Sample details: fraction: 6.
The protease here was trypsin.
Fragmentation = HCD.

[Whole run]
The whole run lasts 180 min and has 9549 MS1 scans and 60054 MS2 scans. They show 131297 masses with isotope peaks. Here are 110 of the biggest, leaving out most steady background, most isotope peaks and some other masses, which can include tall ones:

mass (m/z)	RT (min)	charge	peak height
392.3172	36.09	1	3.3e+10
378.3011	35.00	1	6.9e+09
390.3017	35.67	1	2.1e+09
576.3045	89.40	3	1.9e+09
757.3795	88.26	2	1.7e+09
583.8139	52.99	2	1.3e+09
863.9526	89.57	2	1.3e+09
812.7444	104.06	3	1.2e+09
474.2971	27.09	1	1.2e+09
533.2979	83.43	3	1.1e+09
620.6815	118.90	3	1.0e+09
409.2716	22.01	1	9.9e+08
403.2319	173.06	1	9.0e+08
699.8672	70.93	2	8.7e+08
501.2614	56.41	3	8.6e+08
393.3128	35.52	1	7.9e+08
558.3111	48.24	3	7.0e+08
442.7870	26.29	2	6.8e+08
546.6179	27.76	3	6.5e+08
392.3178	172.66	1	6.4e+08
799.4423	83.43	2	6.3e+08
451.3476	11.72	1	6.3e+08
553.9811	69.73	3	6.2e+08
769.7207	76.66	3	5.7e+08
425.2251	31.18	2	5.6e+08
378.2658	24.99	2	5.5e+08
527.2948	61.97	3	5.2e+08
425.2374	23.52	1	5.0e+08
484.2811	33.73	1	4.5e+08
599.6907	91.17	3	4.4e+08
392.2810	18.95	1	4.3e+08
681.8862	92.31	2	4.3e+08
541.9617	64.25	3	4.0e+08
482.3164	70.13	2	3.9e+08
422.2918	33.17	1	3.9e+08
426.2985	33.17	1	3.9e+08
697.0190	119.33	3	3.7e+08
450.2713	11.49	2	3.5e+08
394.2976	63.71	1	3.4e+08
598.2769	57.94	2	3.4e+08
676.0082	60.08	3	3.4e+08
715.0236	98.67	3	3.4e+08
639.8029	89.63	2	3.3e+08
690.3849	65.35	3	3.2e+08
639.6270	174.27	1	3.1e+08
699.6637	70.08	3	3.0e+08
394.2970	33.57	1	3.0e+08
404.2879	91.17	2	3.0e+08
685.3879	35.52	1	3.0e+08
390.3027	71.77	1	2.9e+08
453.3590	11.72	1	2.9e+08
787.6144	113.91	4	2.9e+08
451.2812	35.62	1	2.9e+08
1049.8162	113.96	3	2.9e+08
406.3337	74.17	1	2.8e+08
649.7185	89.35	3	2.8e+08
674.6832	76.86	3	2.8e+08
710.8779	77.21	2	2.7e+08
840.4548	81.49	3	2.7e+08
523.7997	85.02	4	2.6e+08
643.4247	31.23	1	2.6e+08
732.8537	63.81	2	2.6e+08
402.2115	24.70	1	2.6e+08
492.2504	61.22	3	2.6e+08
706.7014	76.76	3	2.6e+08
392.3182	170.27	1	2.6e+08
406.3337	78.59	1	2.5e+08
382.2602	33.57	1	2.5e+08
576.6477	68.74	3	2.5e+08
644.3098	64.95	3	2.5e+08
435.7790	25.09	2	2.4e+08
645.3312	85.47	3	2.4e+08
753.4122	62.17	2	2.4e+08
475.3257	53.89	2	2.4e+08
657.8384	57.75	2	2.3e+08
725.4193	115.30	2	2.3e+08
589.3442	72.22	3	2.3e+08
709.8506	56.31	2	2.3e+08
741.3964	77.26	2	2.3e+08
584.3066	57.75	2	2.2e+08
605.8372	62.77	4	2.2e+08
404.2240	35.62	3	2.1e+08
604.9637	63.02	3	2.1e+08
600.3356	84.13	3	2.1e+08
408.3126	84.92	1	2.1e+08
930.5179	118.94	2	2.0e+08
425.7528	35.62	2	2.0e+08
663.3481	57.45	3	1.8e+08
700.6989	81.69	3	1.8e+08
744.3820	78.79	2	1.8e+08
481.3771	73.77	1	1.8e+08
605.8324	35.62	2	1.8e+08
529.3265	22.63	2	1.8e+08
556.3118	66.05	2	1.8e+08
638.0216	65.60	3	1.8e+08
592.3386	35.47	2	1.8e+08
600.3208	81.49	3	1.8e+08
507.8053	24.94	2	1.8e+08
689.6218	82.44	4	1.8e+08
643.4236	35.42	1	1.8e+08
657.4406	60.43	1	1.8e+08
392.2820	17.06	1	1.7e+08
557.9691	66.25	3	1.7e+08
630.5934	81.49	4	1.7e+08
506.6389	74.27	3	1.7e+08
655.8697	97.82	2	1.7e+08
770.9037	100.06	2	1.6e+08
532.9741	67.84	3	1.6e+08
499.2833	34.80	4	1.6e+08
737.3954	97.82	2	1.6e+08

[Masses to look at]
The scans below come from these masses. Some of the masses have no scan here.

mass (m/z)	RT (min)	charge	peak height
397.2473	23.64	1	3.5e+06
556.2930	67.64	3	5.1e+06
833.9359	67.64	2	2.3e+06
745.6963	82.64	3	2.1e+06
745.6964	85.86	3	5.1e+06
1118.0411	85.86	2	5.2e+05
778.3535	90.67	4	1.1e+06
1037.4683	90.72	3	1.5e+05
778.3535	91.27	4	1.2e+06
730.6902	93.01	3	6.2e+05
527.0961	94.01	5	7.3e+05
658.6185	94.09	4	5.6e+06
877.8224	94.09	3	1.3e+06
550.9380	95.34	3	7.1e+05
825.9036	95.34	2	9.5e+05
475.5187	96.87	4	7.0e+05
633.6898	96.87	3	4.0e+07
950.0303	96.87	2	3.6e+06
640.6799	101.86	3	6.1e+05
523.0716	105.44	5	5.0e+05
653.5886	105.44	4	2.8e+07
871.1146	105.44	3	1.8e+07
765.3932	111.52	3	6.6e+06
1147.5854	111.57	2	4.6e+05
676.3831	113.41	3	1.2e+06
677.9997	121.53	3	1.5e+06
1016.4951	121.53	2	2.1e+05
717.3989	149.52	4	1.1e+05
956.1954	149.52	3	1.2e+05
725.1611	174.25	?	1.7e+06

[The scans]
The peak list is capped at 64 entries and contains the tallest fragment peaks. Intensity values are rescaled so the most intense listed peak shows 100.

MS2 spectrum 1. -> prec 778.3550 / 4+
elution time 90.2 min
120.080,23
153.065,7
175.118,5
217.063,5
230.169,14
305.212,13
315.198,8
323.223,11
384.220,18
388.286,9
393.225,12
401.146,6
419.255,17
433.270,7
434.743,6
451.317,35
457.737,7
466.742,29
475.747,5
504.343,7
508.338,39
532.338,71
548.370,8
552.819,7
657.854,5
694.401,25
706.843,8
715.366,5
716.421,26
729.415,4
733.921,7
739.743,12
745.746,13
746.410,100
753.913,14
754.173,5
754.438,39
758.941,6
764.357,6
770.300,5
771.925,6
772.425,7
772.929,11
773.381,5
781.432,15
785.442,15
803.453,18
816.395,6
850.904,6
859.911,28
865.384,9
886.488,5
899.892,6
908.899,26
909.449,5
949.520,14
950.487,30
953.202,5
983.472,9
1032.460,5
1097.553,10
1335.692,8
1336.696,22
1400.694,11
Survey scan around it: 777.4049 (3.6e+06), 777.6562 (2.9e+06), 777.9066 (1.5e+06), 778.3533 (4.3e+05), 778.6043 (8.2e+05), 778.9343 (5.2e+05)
Fragment annotation: 451.317 y1 +K(tmtpro); 508.338 y2 +G; 694.401 y4 +GE; 781.432 y5 +S; 949.520 y7 +PA; 419.255 b1 +(tmtpro)-N; 532.338 b2 +L; 716.421 b4 +PS; 803.453 b5 +S; 950.487 b6 +M(ox); 1097.553 b7 +F; 706.843 y11-H3PO4^2; 764.357 y12-H3PO4^2; 865.384 y14-H3PO4^2; 908.899 y15-H3PO4^2; 785.442 b5-H2O; 886.488 b6-CH4SO; 504.343 a2; 120.080 imm F; 305.212 tag ion
Leading candidate: (tmtpro)-NLPSSM(ox)FVSSDDAS(ph)RS(ph)PASGEGK(tmtpro) - 0.95

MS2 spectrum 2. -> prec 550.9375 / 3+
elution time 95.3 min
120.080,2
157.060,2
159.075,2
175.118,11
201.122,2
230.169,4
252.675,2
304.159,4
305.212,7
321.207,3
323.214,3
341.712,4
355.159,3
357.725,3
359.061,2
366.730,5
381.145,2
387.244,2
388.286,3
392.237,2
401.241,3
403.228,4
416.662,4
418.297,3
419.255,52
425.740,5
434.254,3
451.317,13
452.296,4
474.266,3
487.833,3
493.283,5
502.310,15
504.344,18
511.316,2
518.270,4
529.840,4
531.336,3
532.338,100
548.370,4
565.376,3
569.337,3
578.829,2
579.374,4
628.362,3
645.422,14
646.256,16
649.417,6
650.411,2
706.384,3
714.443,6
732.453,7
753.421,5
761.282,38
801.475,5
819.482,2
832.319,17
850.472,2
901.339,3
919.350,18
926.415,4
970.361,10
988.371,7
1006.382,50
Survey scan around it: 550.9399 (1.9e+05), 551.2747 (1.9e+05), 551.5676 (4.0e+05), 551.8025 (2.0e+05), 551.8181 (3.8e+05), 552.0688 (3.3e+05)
Fragment annotation: 175.118 y1 +R; 304.159 y2 +E; 403.228 y3 +V; 646.256 y4 +Y(ph); 761.282 y5 +D; 381.145 y5^2; 832.319 y6 +A; 416.662 y6^2; 919.350 y7 +S; 1006.382 y8 +S; 419.255 b1 +(tmtpro)-N; 532.338 b2 +I; 645.422 b3 +L; 732.453 b4 +S; 819.482 b5 +S; 901.339 y7-H2O; 988.371 y8-H2O; 714.443 b4-H2O; 801.475 b5-H2O; 504.344 a2; 159.075 int. SA; 201.122 int. LS; 359.061 int. DY(ph); 305.212 tag ion
Leading candidate: (tmtpro)-NILSSADY(ph)VER - 0.99

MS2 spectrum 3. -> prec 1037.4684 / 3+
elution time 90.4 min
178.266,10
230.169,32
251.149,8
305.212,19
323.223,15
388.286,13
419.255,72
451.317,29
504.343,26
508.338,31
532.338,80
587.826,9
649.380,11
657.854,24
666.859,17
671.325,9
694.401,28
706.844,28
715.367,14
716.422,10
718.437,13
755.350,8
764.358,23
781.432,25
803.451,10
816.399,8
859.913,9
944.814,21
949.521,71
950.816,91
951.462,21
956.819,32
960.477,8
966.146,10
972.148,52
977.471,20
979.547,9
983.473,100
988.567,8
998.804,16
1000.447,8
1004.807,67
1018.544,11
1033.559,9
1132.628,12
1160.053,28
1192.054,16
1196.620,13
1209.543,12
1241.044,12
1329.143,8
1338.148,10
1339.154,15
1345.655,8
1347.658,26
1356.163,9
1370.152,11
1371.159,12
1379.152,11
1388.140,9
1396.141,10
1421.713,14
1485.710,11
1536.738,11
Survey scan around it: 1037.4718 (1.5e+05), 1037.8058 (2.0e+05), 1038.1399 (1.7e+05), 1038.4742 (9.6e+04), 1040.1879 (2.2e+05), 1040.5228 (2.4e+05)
The same neutral mass as scan 1, in a different charge state and at about the same time. Shared peaks include scan 1's b2, b4, b5, y1, y2, y4, y5 and y7.
Fragment annotation: 451.317 y1 +K(tmtpro); 508.338 y2 +G; 694.401 y4 +GE; 781.432 y5 +S; 949.521 y7 +PA; 419.255 b1 +(tmtpro)-N; 532.338 b2 +L; 716.422 b4 +PS; 803.451 b5 +S; 1196.620 b8 +M(ox)FV; 1485.710 b11 +SSD; 1018.544 y8-H3PO4; 587.826 y9-H3PO4^2; 671.325 y10-H3PO4^2; 706.844 y11-H3PO4^2; 764.358 y12-H3PO4^2; 1241.044 y21-H3PO4^2; 1033.559 b7-CH4SO; 1132.628 b8-CH4SO; 1421.713 b11-CH4SO; 1536.738 b12-CH4SO; 504.343 a2; 1004.807 parent-H3PO4^3; 305.212 tag ion
Leading candidate: (tmtpro)-NLPSSM(ox)FVSSDDAS(ph)RS(ph)PASGEGK(tmtpro) - 0.95

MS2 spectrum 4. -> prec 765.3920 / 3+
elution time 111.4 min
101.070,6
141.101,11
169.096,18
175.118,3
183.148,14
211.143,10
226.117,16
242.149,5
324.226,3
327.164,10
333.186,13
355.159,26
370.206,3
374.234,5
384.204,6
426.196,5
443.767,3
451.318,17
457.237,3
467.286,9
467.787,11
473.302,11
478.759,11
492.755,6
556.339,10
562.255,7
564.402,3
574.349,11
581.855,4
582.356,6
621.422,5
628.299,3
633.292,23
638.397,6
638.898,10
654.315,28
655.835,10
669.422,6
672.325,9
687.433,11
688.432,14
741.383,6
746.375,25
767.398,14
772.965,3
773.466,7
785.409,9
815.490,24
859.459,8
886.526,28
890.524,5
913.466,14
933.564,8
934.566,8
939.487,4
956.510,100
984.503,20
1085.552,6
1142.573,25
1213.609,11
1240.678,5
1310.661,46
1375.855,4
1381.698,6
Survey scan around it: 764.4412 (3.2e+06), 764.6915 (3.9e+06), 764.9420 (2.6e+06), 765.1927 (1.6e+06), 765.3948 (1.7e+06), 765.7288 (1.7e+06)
Fragment annotation: 175.118 y1 +R; 333.186 y3 +SA; 562.255 y5 +ND; 633.292 y6 +A; 746.375 y7 +L; 859.459 y8 +L; 956.510 y9 +P; 478.759 y9^2; 1085.552 y10 +E; 1142.573 y11 +G; 1213.609 y12 +A; 1310.661 y13 +P; 655.835 y13^2; 1381.698 y14 +A; 672.325 b3 +(tmtpro)-S(ph)VT; 785.409 b4 +I; 913.466 b5 +Q; 984.503 b6 +A; 939.487 y9-NH3; 473.302 b2-H3PO4; 574.349 b3-H3PO4; 654.315 b3-H2O; 687.433 b4-H3PO4; 767.398 b4-H2O; 815.490 b5-H3PO4; 886.526 b6-H3PO4; 1240.678 b10-H3PO4; 141.101 int. AP-CO; 169.096 int. AP; 183.148 int. PL-CO; 211.143 int. PL; 226.117 int. PAG; 242.149 int. IQ; 324.226 int. PLL; 355.159 int. PAGE; 101.070 imm Q
Leading candidate: (tmtpro)-S(ph)VTIQAPAGEPLLANDSAR - 0.98

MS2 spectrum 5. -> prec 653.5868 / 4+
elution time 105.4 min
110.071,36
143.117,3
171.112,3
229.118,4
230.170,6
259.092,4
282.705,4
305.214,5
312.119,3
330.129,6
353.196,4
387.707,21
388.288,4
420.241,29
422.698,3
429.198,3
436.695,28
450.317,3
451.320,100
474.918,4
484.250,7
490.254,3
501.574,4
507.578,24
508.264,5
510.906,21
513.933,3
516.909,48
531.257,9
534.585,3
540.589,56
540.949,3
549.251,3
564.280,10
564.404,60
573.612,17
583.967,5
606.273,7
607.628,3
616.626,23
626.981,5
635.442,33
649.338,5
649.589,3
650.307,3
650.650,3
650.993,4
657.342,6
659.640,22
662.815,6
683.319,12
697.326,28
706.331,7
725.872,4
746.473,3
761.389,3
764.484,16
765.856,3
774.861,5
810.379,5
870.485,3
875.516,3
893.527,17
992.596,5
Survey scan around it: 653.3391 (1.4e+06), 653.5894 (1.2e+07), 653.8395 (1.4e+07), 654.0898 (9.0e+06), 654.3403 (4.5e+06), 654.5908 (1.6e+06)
Fragment annotation: 451.320 y1 +K(tmtpro); 564.404 y2 +L; 282.705 y2^2; 635.442 y3 +A; 764.484 y4 +E; 893.527 y5 +E; 992.596 y6 +V; 870.485 y13^2; 420.241 b1 +(tmtpro)-D; 353.196 b3^2 +ER; 436.695 b4^2 +S(ph); 549.251 b6^2 +PQ; 606.273 b7^2 +N; 662.815 b8^2 +L; 706.331 b9^2 +S; 774.861 b10^2 +H; 516.909 b10^3; 810.379 b11^2 +A; 540.589 b11^3; 573.612 b12^3 +V; 616.626 b13^3 +E; 659.640 b14^3 +E; 683.319 b15^3 +A; 746.473 y4-H2O; 875.516 y5-H2O; 387.707 b4-H3PO4^2; 657.342 b9-H3PO4^2; 697.326 b9-H2O^2; 725.872 b10-H3PO4^2; 765.856 b10-H2O^2; 761.389 b11-H3PO4^2; 649.338 parent-NH3^4; 143.117 int. AV-CO; 171.112 int. AV; 229.118 int. VE; 259.092 int. EE; 312.119 int. EEA-H2O; 330.129 int. EEA; 429.198 int. AVEE; 110.071 imm H; 305.214 tag ion; 649.589 parent-NH3^4+i
Leading candidate: (tmtpro)-DERS(ph)PQNLSHAVEEALK(tmtpro) - 0.99

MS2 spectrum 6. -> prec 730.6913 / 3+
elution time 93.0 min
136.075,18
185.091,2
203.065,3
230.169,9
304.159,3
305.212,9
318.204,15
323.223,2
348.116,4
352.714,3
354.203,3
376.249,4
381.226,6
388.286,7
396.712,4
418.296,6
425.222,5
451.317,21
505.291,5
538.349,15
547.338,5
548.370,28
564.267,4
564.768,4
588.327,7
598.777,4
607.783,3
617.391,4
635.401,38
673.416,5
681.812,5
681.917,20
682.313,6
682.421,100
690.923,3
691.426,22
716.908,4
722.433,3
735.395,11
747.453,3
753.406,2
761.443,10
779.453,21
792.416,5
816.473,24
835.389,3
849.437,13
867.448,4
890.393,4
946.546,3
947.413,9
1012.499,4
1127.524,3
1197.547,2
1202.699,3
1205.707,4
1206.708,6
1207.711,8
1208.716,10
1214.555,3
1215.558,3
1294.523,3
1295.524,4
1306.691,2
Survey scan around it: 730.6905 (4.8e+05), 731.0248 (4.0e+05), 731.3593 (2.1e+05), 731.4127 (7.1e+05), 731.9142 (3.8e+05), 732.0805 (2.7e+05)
Fragment annotation: 451.317 y1 +K(tmtpro); 538.349 y2 +S; 635.401 y3 +P; 318.204 y3^2; 722.433 y4 +S; 779.453 y5 +G; 376.249 b1 +(tmtpro)-A; 505.291 b2 +E; 890.393 b5 +T(ph)FG; 947.413 b6 +G; 617.391 y3-H2O; 352.714 y4-H2O^2; 761.443 y5-H2O; 381.226 y5-H2O^2; 588.327 b3-H3PO4; 735.395 b4-H3PO4; 792.416 b5-H3PO4; 849.437 b6-H3PO4; 1012.499 b7-H3PO4; 1127.524 b8-H3PO4; 1214.555 b9-H3PO4; 1294.523 b9-H2O; 136.075 imm Y; 305.212 tag ion; 1215.558 b9-H3PO4+i; 1295.524 b9-H2O+i
Leading candidate: (tmtpro)-AET(ph)FGGYDSVGSPSK(tmtpro) - 0.98

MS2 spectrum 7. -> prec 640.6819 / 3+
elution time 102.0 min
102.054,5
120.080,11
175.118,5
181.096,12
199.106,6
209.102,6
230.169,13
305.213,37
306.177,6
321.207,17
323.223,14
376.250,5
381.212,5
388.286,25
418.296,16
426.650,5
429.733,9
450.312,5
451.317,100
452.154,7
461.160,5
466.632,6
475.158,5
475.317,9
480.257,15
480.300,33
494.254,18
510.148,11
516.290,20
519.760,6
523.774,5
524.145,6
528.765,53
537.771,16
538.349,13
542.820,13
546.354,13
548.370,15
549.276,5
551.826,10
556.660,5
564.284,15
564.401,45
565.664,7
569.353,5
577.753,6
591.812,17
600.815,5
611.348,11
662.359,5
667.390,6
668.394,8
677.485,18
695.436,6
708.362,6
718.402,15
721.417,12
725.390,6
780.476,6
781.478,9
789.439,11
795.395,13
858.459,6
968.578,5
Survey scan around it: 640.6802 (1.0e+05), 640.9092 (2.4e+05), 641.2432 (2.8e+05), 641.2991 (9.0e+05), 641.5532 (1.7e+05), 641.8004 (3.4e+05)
Fragment annotation: 451.317 y1 +K(tmtpro); 564.401 y2 +L; 677.485 y3 +L; 376.250 b1 +(tmtpro)-A; 475.317 b2 +V; 546.354 b3 +A; 718.402 b5 +GD; 789.439 b6 +A; 858.459 b7-H3PO4; 102.054 imm E; 305.213 tag ion
Leading candidate: (tmtpro)-AVAGDAS(ph)ESALLK(tmtpro) - 0.95

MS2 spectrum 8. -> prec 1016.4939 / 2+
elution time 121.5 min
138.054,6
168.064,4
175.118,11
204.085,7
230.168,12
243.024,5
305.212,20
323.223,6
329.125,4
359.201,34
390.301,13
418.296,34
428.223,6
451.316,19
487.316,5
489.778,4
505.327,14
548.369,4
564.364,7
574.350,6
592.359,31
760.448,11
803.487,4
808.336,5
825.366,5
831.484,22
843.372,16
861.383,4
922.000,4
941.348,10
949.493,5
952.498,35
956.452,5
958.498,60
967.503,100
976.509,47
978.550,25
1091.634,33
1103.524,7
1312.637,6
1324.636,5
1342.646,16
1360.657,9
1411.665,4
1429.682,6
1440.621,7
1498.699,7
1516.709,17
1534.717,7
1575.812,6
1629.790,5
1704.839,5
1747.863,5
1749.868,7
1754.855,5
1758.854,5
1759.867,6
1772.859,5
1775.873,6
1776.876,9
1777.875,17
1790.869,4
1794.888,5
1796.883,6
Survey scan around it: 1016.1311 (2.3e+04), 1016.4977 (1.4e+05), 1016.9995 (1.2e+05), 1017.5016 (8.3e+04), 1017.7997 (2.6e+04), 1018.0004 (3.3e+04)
Fragment annotation: 175.118 y1 +R; 359.201 y3 +PS; 941.348 y8; 1440.621 y13; 418.296 b1 +(tmtpro)-L; 505.327 b2 +S; 592.359 b3 +S; 760.448 b5 +PA; 831.484 b6 +A; 978.550 b7 +F; 1091.634 b8 +L; 428.223 y4-H3PO4; 843.372 y8-H3PO4; 956.452 y9-H3PO4; 1103.524 y10-H3PO4; 1342.646 y13-H3PO4; 1429.682 y14-H3PO4; 1516.709 y15-H3PO4; 487.316 b2-H2O; 574.350 b3-H2O; 1575.812 b13-H3PO4; 390.301 a1; 564.364 a3; 803.487 a6; 967.503 parent-H3PO4^2; 329.125 int. PAC(cam); 305.212 tag ion
Leading candidate: (tmtpro)-LSSPAAFLPAC(cam)SS(ph)PSR - 0.95

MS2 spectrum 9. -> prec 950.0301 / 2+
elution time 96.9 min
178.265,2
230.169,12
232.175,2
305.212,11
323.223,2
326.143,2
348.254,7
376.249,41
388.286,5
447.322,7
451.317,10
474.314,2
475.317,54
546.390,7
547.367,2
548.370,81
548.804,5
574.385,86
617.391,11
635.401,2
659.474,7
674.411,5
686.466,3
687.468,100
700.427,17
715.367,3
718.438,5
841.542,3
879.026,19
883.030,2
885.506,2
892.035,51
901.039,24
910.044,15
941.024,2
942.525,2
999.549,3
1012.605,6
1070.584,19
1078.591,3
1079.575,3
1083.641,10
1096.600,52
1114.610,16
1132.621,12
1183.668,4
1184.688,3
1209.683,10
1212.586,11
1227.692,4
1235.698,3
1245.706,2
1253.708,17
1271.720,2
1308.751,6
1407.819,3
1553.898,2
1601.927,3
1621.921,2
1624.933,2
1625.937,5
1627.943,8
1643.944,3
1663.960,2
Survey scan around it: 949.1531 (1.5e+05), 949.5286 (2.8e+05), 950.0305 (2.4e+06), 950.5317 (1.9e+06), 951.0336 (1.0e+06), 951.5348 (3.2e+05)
Fragment annotation: 451.317 y1 +K(tmtpro); 548.370 y2 +P; 715.367 y3 +S(ph); 1212.586 y9; 376.249 b1 +(tmtpro)-A; 475.317 b2 +V; 574.385 b3 +V; 687.468 b4 +L; 841.542 b6 +PG; 1012.605 b8 +GN; 1083.641 b9 +A; 1184.688 b10 +T; 617.391 y3-H3PO4; 718.438 y4-H3PO4; 1114.610 y9-H3PO4; 1227.692 y10-H3PO4; 1253.708 b11-H3PO4; 348.254 a1; 447.322 a2; 546.390 a3; 659.474 a4; 901.039 parent-H3PO4^2; 941.024 parent-H2O^2; 326.143 int. PGGN; 305.212 tag ion
Leading candidate: (tmtpro)-AVVLPGGNATS(ph)PK(tmtpro) - 0.99

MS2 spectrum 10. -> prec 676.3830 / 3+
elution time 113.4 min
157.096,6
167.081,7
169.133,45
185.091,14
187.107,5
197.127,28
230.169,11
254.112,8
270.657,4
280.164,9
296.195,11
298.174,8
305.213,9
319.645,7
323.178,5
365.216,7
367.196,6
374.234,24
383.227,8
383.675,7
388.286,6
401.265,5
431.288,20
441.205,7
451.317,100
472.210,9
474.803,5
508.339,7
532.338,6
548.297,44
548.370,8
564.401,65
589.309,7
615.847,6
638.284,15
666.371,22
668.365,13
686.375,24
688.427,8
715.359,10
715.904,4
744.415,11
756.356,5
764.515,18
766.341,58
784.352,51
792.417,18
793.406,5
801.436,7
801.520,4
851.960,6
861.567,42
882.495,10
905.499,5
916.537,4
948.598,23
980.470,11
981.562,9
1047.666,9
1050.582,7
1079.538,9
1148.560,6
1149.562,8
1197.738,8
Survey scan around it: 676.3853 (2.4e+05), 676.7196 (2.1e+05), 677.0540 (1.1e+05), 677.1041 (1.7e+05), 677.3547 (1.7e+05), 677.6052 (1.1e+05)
Fragment annotation: 451.317 y1 +K(tmtpro); 564.401 y2 +I; 764.515 y4 +SL; 861.567 y5 +P; 431.288 y5^2; 948.598 y6 +S; 474.803 y6^2; 1047.666 y7 +V; 472.210 b1 +(tmtpro)-S(ph); 784.352 b4 +PSQ; 980.470 b6 +PV; 1079.538 b7 +V; 638.284 b3-H2O; 686.375 b4-H3PO4; 766.341 b4-H2O; 882.495 b6-H3PO4; 981.562 b7-H3PO4; 1148.560 b8-H2O; 756.356 a4; 157.096 int. PS-CO; 167.081 int. PS-H2O; 169.133 int. PV-CO; 185.091 int. PS; 187.107 int. VS; 197.127 int. PV; 280.164 int. PSL-H2O; 296.195 int. PVV; 298.174 int. PSL; 383.227 int. PVVS; 305.213 tag ion; 1149.562 b8-H2O+i
Leading candidate: (tmtpro)-S(ph)PSQPVVSPSLIK(tmtpro) - 0.99

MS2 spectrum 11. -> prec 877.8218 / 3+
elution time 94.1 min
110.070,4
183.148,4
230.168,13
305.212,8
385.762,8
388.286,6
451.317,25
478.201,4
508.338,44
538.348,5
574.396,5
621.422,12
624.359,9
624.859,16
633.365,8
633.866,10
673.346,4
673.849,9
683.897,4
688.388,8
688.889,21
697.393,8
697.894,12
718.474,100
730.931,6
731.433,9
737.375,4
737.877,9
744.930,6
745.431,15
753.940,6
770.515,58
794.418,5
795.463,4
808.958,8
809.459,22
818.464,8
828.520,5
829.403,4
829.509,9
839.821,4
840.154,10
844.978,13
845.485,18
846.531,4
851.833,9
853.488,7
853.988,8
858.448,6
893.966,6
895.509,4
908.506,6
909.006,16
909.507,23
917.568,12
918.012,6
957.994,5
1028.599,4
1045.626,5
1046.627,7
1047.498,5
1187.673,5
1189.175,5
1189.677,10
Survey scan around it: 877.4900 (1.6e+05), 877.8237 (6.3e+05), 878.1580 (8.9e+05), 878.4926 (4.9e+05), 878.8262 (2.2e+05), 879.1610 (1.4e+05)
Fragment annotation: 451.317 y1 +K(tmtpro); 508.338 y2 +G; 621.422 y3 +L; 718.474 y4 +P; 846.531 y5 +Q; 917.568 y6 +A; 1045.626 y7 +Q; 574.396 b2 +(tmtpro)-LR; 673.346 b8^2; 737.375 b9^2 +Q; 829.509 y5-NH3; 1028.599 y7-NH3; 770.515 b4-H3PO4; 385.762 b4-H3PO4^2; 624.359 b8-H3PO4^2; 688.388 b9-H3PO4^2; 744.930 b10-H3PO4^2; 808.958 b11-H3PO4^2; 908.506 b13-H3PO4^2; 478.201 int. PQHD; 110.070 imm H; 305.212 tag ion
Leading candidate: (tmtpro)-LRLT(ph)PQHDQIQAQPLGK(tmtpro) - 0.98

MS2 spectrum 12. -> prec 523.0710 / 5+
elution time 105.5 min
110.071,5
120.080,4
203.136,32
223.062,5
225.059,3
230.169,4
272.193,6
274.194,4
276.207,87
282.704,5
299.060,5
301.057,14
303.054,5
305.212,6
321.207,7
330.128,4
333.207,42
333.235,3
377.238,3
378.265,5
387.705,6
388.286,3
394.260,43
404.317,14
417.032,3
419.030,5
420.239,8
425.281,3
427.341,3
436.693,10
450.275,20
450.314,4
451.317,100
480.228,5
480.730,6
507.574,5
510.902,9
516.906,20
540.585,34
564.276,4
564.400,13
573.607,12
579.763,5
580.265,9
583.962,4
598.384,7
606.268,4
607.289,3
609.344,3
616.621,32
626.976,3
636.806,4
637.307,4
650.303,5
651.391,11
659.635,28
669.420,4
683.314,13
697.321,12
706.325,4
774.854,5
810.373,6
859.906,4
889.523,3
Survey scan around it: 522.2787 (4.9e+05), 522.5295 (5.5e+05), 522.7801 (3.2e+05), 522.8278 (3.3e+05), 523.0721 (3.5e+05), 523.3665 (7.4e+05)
The same neutral mass as scan 5, at another charge and at about the same time. The peaks in common include scan 5's b11^3, b12^3, b13^3, b14^3, b15^3, y1, y2 and y2^2.
Fragment annotation: 451.317 y1 +K(tmtpro); 564.400 y2 +L; 282.704 y2^2; 420.239 b1 +(tmtpro)-D; 436.693 b4^2 +ERS(ph); 606.268 b7^2 +PQN; 706.325 b9^2 +LS; 774.854 b10^2 +H; 516.906 b10^3; 810.373 b11^2 +A; 540.585 b11^3; 859.906 b12^2 +V; 573.607 b12^3; 616.621 b13^3 +E; 659.635 b14^3 +E; 683.314 b15^3 +A; 274.194 y2-NH3^2; 387.705 b4-H3PO4^2; 697.321 b9-H2O^2; 330.128 int. EEA; 110.071 imm H; 305.212 tag ion
Leading candidate: (tmtpro)-DERS(ph)PQNLSHAVEEALK(tmtpro) - 0.95

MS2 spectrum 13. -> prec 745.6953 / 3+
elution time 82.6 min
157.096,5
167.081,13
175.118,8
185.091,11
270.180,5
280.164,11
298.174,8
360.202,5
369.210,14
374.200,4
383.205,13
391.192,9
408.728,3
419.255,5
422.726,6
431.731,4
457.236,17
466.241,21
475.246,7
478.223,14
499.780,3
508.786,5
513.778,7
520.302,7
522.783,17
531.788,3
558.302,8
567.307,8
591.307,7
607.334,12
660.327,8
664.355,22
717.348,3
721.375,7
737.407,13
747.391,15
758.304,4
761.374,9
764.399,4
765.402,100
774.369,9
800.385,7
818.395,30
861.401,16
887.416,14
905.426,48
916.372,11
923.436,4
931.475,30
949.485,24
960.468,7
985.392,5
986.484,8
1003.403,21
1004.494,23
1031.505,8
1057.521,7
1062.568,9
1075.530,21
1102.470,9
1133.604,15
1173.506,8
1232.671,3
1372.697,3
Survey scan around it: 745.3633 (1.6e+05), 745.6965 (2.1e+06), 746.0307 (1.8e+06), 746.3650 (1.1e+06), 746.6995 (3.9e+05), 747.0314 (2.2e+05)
Fragment annotation: 175.118 y1 +R; 391.192 y3 +SE; 478.223 y4 +S; 591.307 y5 +L; 758.304 y6 +S(ph); 916.372 y8 +GT; 1003.403 y9 +S; 1102.470 y10 +V; 1173.506 y11 +A; 419.255 b1 +(tmtpro)-N; 520.302 b2 +T; 607.334 b3 +S; 664.355 b4 +G; 765.402 b5 +T; 949.485 b7 +PS; 1062.568 b8 +I; 1133.604 b9 +A; 1232.671 b10 +V; 660.327 y6-H3PO4; 761.374 y7-H3PO4; 818.395 y8-H3PO4; 905.426 y9-H3PO4; 985.392 y9-H2O; 1004.494 y10-H3PO4; 1075.530 y11-H3PO4; 1372.697 y14-H3PO4; 747.391 b5-H2O; 931.475 b7-H2O; 737.407 a5; 157.096 int. PS-CO; 167.081 int. PS-H2O; 185.091 int. PS; 280.164 int. PSI-H2O; 298.174 int. PSI; 369.210 int. PSIA
Leading candidate: (tmtpro)-NTSGTPSIAVSGTS(ph)LSSER - 0.98

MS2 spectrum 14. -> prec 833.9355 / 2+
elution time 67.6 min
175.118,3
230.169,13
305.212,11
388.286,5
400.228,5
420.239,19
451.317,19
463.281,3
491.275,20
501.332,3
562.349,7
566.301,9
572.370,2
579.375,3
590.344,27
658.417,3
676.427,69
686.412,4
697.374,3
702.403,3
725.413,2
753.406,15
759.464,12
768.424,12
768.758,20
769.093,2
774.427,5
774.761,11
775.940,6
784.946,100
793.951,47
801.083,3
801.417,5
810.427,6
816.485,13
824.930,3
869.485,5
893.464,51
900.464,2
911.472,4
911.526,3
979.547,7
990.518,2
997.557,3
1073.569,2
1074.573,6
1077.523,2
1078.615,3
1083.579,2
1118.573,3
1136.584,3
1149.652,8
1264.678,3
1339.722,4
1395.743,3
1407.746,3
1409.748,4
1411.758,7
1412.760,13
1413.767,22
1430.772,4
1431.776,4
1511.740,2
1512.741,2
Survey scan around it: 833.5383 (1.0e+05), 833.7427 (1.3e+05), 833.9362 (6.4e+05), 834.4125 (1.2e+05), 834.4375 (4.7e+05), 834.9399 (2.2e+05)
Fragment annotation: 451.317 y1 +K(tmtpro); 579.375 y2 +Q; 676.427 y3 +P; 1077.523 y6 +YGT(ph); 420.239 b1 +(tmtpro)-D; 491.275 b2 +A; 590.344 b3 +V; 753.406 b4 +Y; 810.427 b5 +G; 658.417 y3-H2O; 759.464 y4-H3PO4; 816.485 y5-H3PO4; 979.547 y6-H3PO4; 1078.615 y7-H3PO4; 1149.652 y8-H3PO4; 893.464 b6-H3PO4; 990.518 b7-H3PO4; 1118.573 b8-H3PO4; 463.281 a2; 562.349 a3; 725.413 a4; 784.946 parent-H3PO4^2; 824.930 parent-H2O^2; 305.212 tag ion
Leading candidate: (tmtpro)-DAVYGT(ph)PQK(tmtpro) - 0.99

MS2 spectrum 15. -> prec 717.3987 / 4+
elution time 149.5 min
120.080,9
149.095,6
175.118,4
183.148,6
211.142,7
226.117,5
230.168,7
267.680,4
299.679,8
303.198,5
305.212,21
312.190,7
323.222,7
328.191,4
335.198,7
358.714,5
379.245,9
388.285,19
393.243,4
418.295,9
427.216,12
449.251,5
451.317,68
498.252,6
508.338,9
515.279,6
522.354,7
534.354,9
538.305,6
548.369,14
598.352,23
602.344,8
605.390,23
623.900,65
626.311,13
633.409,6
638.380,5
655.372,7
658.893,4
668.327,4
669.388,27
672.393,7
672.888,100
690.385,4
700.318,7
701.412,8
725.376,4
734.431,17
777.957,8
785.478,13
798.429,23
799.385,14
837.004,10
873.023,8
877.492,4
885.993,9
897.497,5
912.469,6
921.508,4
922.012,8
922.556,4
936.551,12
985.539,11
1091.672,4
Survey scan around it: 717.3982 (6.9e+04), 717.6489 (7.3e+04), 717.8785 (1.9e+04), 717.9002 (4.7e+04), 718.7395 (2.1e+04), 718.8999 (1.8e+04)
Fragment annotation: 451.317 y1 +K(tmtpro); 598.352 y2 +M(ox); 299.679 y2^2; 669.388 y3 +A; 335.198 y3^2; 798.429 y4 +E; 897.497 y5 +V; 449.251 y5^2; 418.295 b1 +(tmtpro)-L; 700.318 b3 +S(ph)D; 799.385 b4 +V; 912.469 b5 +L; 672.888 b6^2 +K(tmtpro); 777.957 b8^2 +PL; 885.993 b10^2 +TD; 921.508 b11^2 +A; 985.539 b12^2 +Q; 534.354 y2-CH4SO; 267.680 y2-CH4SO^2; 605.390 y3-CH4SO; 303.198 y3-CH4SO^2; 734.431 y4-CH4SO; 602.344 b3-H3PO4; 701.412 b4-H3PO4; 623.900 b6-H3PO4^2; 837.004 b10-H3PO4^2; 936.551 b12-H3PO4^2; 183.148 int. PL-CO; 211.142 int. PL; 312.190 int. PLT; 427.216 int. PLTD; 498.252 int. PLTDA; 626.311 int. PLTDAQ; 305.212 tag ion; 922.012 b11^2+i
Leading candidate: (tmtpro)-LS(ph)DVLK(tmtpro)PLTDAQVEAM(ox)K(tmtpro) - 0.98

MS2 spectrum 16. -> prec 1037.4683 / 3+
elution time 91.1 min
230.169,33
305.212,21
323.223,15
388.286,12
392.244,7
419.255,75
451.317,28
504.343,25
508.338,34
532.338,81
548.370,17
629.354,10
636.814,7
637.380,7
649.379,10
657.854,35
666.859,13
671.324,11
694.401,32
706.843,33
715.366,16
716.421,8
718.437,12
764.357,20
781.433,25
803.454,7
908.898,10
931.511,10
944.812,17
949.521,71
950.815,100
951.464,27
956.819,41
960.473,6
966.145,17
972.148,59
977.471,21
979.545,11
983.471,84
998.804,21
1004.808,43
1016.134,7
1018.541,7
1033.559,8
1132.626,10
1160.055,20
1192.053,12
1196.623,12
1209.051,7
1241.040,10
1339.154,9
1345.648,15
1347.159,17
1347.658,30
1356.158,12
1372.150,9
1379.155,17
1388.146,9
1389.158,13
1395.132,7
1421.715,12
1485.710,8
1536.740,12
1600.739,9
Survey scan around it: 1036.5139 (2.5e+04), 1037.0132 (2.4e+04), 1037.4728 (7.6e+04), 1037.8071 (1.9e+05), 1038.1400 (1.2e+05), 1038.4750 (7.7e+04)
The same precursor as scan 3. Shared peaks include scan 3's b5, b8, b11, y1, y2, y4, y5 and y7.
Fragment annotation: 451.317 y1 +K(tmtpro); 508.338 y2 +G; 637.380 y3 +E; 694.401 y4 +G; 781.433 y5 +S; 949.521 y7 +PA; 636.814 y9^2 +RS(ph); 419.255 b1 +(tmtpro)-N; 532.338 b2 +L; 716.421 b4 +PS; 803.454 b5 +S; 1196.623 b8 +M(ox)FV; 1485.710 b11 +SSD; 1600.739 b12 +D; 931.511 y7-H2O; 1018.541 y8-H3PO4; 671.324 y10-H3PO4^2; 706.843 y11-H3PO4^2; 764.357 y12-H3PO4^2; 908.898 y15-H3PO4^2; 1241.040 y21-H3PO4^2; 1033.559 b7-CH4SO; 1132.626 b8-CH4SO; 1421.715 b11-CH4SO; 1536.740 b12-CH4SO; 504.343 a2; 1004.808 parent-H3PO4^3; 1016.134 parent-CH4SO^3; 305.212 tag ion
Leading candidate: (tmtpro)-NLPSSM(ox)FVSSDDAS(ph)RS(ph)PASGEGK(tmtpro) - 0.98

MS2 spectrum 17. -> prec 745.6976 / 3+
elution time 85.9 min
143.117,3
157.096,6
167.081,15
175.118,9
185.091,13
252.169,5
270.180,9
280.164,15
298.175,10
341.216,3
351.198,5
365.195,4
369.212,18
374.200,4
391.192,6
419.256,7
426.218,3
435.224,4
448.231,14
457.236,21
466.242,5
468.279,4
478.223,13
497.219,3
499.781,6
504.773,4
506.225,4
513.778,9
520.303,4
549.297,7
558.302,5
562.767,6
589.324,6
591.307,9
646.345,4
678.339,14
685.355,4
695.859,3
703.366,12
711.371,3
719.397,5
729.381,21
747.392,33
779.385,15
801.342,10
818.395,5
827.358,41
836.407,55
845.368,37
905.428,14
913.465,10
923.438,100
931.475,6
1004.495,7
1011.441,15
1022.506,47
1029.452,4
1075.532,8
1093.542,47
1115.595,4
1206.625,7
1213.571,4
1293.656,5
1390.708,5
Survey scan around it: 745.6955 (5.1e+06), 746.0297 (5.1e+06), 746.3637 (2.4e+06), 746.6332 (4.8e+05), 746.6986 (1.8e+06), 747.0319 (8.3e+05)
Same precursor as scan 13, but 3 min later. A modification may sit on another residue here, which would move the fragments between the two sites. The peaks in common include that scan's b1, b2, y1, y3, y4 and y5.
Fragment annotation: 175.118 y1 +R; 391.192 y3 +SE; 478.223 y4 +S; 591.307 y5 +L; 678.339 y6 +S; 779.385 y7 +T; 836.407 y8 +G; 923.438 y9 +S; 1022.506 y10 +V; 1093.542 y11 +A; 1206.625 y12 +I; 1293.656 y13 +S; 1390.708 y14 +P; 695.859 y14^2; 419.256 b1 +(tmtpro)-N; 520.303 b2 +T; 845.368 b5 +S(ph)GT; 1029.452 b7 +PS; 1213.571 b9 +IA; 818.395 y8-H2O; 905.428 y9-H2O; 1004.495 y10-H2O; 1075.532 y11-H2O; 589.324 b3-H3PO4; 646.345 b4-H3PO4; 747.392 b5-H3PO4; 827.358 b5-H2O; 931.475 b7-H3PO4; 1011.441 b7-H2O; 1115.595 b9-H3PO4; 157.096 int. PS-CO; 167.081 int. PS-H2O; 185.091 int. PS; 280.164 int. PSI-H2O; 298.175 int. PSI; 369.212 int. PSIA; 468.279 int. PSIAV
Leading candidate: (tmtpro)-NTS(ph)GTPSIAVSGTSLSSER - 0.98

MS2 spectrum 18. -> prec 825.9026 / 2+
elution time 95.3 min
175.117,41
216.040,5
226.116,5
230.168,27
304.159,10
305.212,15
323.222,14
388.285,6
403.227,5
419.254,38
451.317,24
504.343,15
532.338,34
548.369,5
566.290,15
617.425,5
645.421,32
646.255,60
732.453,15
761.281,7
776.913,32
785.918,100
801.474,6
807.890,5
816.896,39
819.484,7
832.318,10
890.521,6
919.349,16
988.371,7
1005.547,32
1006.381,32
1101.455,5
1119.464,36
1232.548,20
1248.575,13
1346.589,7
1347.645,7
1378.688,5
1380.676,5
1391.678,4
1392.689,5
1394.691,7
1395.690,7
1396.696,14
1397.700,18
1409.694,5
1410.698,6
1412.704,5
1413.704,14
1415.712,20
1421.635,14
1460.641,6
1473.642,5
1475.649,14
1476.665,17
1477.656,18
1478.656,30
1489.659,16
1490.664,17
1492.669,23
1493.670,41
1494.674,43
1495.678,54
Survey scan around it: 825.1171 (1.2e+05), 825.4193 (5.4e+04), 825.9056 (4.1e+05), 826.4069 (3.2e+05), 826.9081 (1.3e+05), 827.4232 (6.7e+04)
Same neutral mass as scan 2, at another charge and at about the same time. The peaks in common include that scan's y1, y2, y3, y4, y5, y6, y7 and y8.
Fragment annotation: 175.117 y1 +R; 304.159 y2 +E; 403.227 y3 +V; 646.255 y4 +Y(ph); 761.281 y5 +D; 832.318 y6 +A; 919.349 y7 +S; 1006.381 y8 +S; 1119.464 y9 +L; 1232.548 y10 +I; 419.254 b1 +(tmtpro)-N; 532.338 b2 +I; 645.421 b3 +L; 732.453 b4 +S; 819.484 b5 +S; 890.521 b6 +A; 1005.547 b7 +D; 1248.575 b8 +Y(ph); 1347.645 b9 +V; 988.371 y8-H2O; 1101.455 y9-H2O; 801.474 b5-H2O; 504.343 a2; 617.425 a3; 776.913 parent-H3PO4^2; 816.896 parent-H2O^2; 216.040 imm Y(ph); 305.212 tag ion
Leading candidate: (tmtpro)-NILSSADY(ph)VER - 0.99

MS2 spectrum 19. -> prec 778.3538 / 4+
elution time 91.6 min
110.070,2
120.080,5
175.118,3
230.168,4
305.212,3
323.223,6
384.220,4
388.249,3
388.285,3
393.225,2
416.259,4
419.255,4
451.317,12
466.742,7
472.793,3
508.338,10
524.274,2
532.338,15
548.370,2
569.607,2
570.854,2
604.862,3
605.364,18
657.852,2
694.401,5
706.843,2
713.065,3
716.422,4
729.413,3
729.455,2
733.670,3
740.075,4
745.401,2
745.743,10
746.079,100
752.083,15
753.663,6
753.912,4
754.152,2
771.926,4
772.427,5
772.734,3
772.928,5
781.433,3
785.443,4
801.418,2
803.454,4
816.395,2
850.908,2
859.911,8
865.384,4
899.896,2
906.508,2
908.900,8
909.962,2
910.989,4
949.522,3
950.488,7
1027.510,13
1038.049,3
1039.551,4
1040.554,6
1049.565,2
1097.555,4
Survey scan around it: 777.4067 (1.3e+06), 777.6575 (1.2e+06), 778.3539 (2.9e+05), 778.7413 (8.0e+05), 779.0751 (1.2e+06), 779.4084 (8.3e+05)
The same neutral mass as scan 3, at another charge. The peaks in common include scan 3's b2, b4, b5, y1, y2, y4, y5 and y7.
Fragment annotation: 451.317 y1 +K(tmtpro); 508.338 y2 +G; 694.401 y4 +GE; 781.433 y5 +S; 949.522 y7 +PA; 419.255 b1 +(tmtpro)-N; 532.338 b2 +L; 716.422 b4 +PS; 803.454 b5 +S; 950.488 b6 +M(ox); 1097.555 b7 +F; 706.843 y11-H3PO4^2; 865.384 y14-H3PO4^2; 908.900 y15-H3PO4^2; 785.443 b5-H2O; 120.080 imm F; 305.212 tag ion
Leading candidate: (tmtpro)-NLPSSM(ox)FVSSDDAS(ph)RS(ph)PASGEGK(tmtpro) - 0.85 / (tmtpro)-NLPSSM(ox)FVSS(ph)DDASRS(ph)PASGEGK(tmtpro) - 0.10
The peaks do not settle the modification site.

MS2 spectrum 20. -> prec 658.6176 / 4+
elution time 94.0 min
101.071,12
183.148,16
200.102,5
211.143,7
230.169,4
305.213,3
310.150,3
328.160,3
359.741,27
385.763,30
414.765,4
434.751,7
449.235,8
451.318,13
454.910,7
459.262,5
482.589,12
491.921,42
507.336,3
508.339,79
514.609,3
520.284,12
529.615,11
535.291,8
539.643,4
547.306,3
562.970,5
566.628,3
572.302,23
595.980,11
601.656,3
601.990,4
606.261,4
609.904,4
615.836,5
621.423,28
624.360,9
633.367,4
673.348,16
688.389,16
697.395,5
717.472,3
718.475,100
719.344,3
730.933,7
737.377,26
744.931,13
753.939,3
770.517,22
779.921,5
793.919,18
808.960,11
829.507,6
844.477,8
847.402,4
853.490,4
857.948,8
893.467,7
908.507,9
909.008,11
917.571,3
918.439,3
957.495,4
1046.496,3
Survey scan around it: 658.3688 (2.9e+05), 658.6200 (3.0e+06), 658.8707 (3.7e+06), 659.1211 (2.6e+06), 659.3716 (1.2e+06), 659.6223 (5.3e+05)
The same neutral mass as scan 11, in a different charge state and at about the same time. Shared peaks include scan 11's b8^2, b9^2, y1, y2, y3, y4 and y6.
Fragment annotation: 451.318 y1 +K(tmtpro); 508.339 y2 +G; 621.423 y3 +L; 718.475 y4 +P; 359.741 y4^2; 917.571 y6 +AQ; 434.751 b4^2; 547.306 b6^2 +PQ; 615.836 b7^2 +H; 673.348 b8^2 +D; 449.235 b8^3; 737.377 b9^2 +Q; 491.921 b9^3; 793.919 b10^2 +I; 529.615 b10^3; 857.948 b11^2 +Q; 572.302 b11^3; 893.467 b12^2 +A; 595.980 b12^3; 957.495 b13^2 +Q; 829.507 y5-NH3; 770.517 b4-H3PO4; 385.763 b4-H3PO4^2; 624.360 b8-H3PO4^2; 688.389 b9-H3PO4^2; 744.931 b10-H3PO4^2; 808.960 b11-H3PO4^2; 844.477 b12-H3PO4^2; 908.507 b13-H3PO4^2; 183.148 int. PL-CO; 200.102 int. QA; 211.143 int. PL; 328.160 int. QAQ; 606.261 int. PQHDQ; 719.344 int. PQHDQI; 101.071 imm Q; 305.213 tag ion; 909.008 b13-H3PO4^2+i
Leading candidate: (tmtpro)-LRLT(ph)PQHDQIQAQPLGK(tmtpro) - 0.98

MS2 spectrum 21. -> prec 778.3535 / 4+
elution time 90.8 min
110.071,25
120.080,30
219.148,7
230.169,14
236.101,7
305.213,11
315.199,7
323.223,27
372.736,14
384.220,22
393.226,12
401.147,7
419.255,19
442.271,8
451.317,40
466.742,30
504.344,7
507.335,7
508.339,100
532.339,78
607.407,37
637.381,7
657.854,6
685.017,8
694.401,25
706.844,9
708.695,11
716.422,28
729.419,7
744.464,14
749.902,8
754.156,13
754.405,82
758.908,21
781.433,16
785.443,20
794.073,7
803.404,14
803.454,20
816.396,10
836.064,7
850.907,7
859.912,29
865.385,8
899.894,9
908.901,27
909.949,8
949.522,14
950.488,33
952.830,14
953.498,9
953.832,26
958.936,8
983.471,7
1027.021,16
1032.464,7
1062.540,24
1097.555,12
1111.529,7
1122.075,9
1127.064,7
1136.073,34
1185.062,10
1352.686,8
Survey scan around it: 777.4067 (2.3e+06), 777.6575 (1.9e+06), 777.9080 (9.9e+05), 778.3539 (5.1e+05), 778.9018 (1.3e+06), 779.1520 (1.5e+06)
Same precursor as scan 19. The peaks in common include scan 19's b5, b6, b7, y1, y2, y4, y5 and y7.
Fragment annotation: 451.317 y1 +K(tmtpro); 508.339 y2 +G; 637.381 y3 +E; 694.401 y4 +G; 781.433 y5 +S; 949.522 y7 +PA; 419.255 b1 +(tmtpro)-N; 532.339 b2 +L; 716.422 b4 +PS; 803.454 b5 +S; 950.488 b6 +M(ox); 1097.555 b7 +F; 706.844 y11-H3PO4^2; 865.385 y14-H3PO4^2; 908.901 y15-H3PO4^2; 785.443 b5-H2O; 1352.686 b10-H2O; 504.344 a2; 120.080 imm F; 305.213 tag ion
Leading candidate: (tmtpro)-NLPSSM(ox)FVSSDDAS(ph)RS(ph)PASGEGK(tmtpro) - 0.85 / (tmtpro)-NLPSSM(ox)FVSS(ph)DDASRS(ph)PASGEGK(tmtpro) - 0.05
The peaks do not settle the modification site.

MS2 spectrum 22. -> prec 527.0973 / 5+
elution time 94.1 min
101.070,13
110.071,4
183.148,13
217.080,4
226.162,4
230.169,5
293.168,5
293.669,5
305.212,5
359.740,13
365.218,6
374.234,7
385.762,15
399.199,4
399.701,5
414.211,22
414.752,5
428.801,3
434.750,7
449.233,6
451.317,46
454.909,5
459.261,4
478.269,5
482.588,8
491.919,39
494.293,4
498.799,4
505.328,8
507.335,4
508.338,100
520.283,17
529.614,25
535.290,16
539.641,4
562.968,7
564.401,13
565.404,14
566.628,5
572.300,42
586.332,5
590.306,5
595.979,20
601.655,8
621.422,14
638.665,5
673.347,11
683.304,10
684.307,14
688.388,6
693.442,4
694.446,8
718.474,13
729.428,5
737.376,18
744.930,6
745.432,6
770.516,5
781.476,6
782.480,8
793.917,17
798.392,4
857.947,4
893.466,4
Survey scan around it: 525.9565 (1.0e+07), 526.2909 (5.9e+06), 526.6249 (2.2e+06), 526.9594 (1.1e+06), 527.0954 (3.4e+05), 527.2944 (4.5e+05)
The same neutral mass as scan 11, at another charge and at about the same time. The peaks in common include scan 11's b8^2, b9^2, y1, y2, y3 and y4.
Fragment annotation: 451.317 y1 +K(tmtpro); 226.162 y1^2; 508.338 y2 +G; 621.422 y3 +L; 718.474 y4 +P; 359.740 y4^2; 434.750 b4^2; 673.347 b8^2; 449.233 b8^3; 737.376 b9^2 +Q; 491.919 b9^3; 793.917 b10^2 +I; 529.614 b10^3; 857.947 b11^2 +Q; 572.300 b11^3; 893.466 b12^2 +A; 595.979 b12^3; 638.665 b13^3 +Q; 770.516 b4-H3PO4; 385.762 b4-H3PO4^2; 688.388 b9-H3PO4^2; 744.930 b10-H3PO4^2; 101.070 imm Q; 110.071 imm H; 305.212 tag ion; 745.432 b10-H3PO4^2+i
Leading candidate: (tmtpro)-LRLT(ph)PQHDQIQAQPLGK(tmtpro) - 0.95

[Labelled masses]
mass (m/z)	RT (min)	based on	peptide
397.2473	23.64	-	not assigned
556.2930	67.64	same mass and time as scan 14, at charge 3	(tmtpro)-DAVYGT(ph)PQK(tmtpro)
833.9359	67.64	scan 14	(tmtpro)-DAVYGT(ph)PQK(tmtpro)
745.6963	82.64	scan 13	(tmtpro)-NTSGTPSIAVSGTS(ph)LSSER
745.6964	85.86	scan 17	(tmtpro)-NTS(ph)GTPSIAVSGTSLSSER
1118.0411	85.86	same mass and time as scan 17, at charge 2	(tmtpro)-NTS(ph)GTPSIAVSGTSLSSER
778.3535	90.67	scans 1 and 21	(tmtpro)-NLPSSM(ox)FVSSDDAS(ph)RS(ph)PASGEGK(tmtpro)
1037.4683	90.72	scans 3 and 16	(tmtpro)-NLPSSM(ox)FVSSDDAS(ph)RS(ph)PASGEGK(tmtpro)
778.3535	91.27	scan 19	(tmtpro)-NLPSSM(ox)FVSSDDAS(ph)RS(ph)PASGEGK(tmtpro) (site uncertain)
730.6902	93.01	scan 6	(tmtpro)-AET(ph)FGGYDSVGSPSK(tmtpro)
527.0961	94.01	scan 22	(tmtpro)-LRLT(ph)PQHDQIQAQPLGK(tmtpro)
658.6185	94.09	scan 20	(tmtpro)-LRLT(ph)PQHDQIQAQPLGK(tmtpro)
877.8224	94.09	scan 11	(tmtpro)-LRLT(ph)PQHDQIQAQPLGK(tmtpro)
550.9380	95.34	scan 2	(tmtpro)-NILSSADY(ph)VER
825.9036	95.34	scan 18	(tmtpro)-NILSSADY(ph)VER
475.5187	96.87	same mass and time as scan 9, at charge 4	(tmtpro)-AVVLPGGNATS(ph)PK(tmtpro)
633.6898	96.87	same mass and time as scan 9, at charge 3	(tmtpro)-AVVLPGGNATS(ph)PK(tmtpro)
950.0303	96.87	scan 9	(tmtpro)-AVVLPGGNATS(ph)PK(tmtpro)
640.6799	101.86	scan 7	(tmtpro)-AVAGDAS(ph)ESALLK(tmtpro)
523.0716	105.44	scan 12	(tmtpro)-DERS(ph)PQNLSHAVEEALK(tmtpro)
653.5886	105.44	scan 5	(tmtpro)-DERS(ph)PQNLSHAVEEALK(tmtpro)
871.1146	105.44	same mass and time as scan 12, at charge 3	(tmtpro)-DERS(ph)PQNLSHAVEEALK(tmtpro)
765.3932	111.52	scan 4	(tmtpro)-S(ph)VTIQAPAGEPLLANDSAR
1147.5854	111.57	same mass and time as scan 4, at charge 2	(tmtpro)-S(ph)VTIQAPAGEPLLANDSAR
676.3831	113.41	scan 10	(tmtpro)-S(ph)PSQPVVSPSLIK(tmtpro)
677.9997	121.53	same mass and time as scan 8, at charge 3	(tmtpro)-LSSPAAFLPAC(cam)SS(ph)PSR
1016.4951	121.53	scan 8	(tmtpro)-LSSPAAFLPAC(cam)SS(ph)PSR
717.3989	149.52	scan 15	(tmtpro)-LS(ph)DVLK(tmtpro)PLTDAQVEAM(ox)K(tmtpro)
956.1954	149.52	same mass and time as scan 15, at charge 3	(tmtpro)-LS(ph)DVLK(tmtpro)PLTDAQVEAM(ox)K(tmtpro)
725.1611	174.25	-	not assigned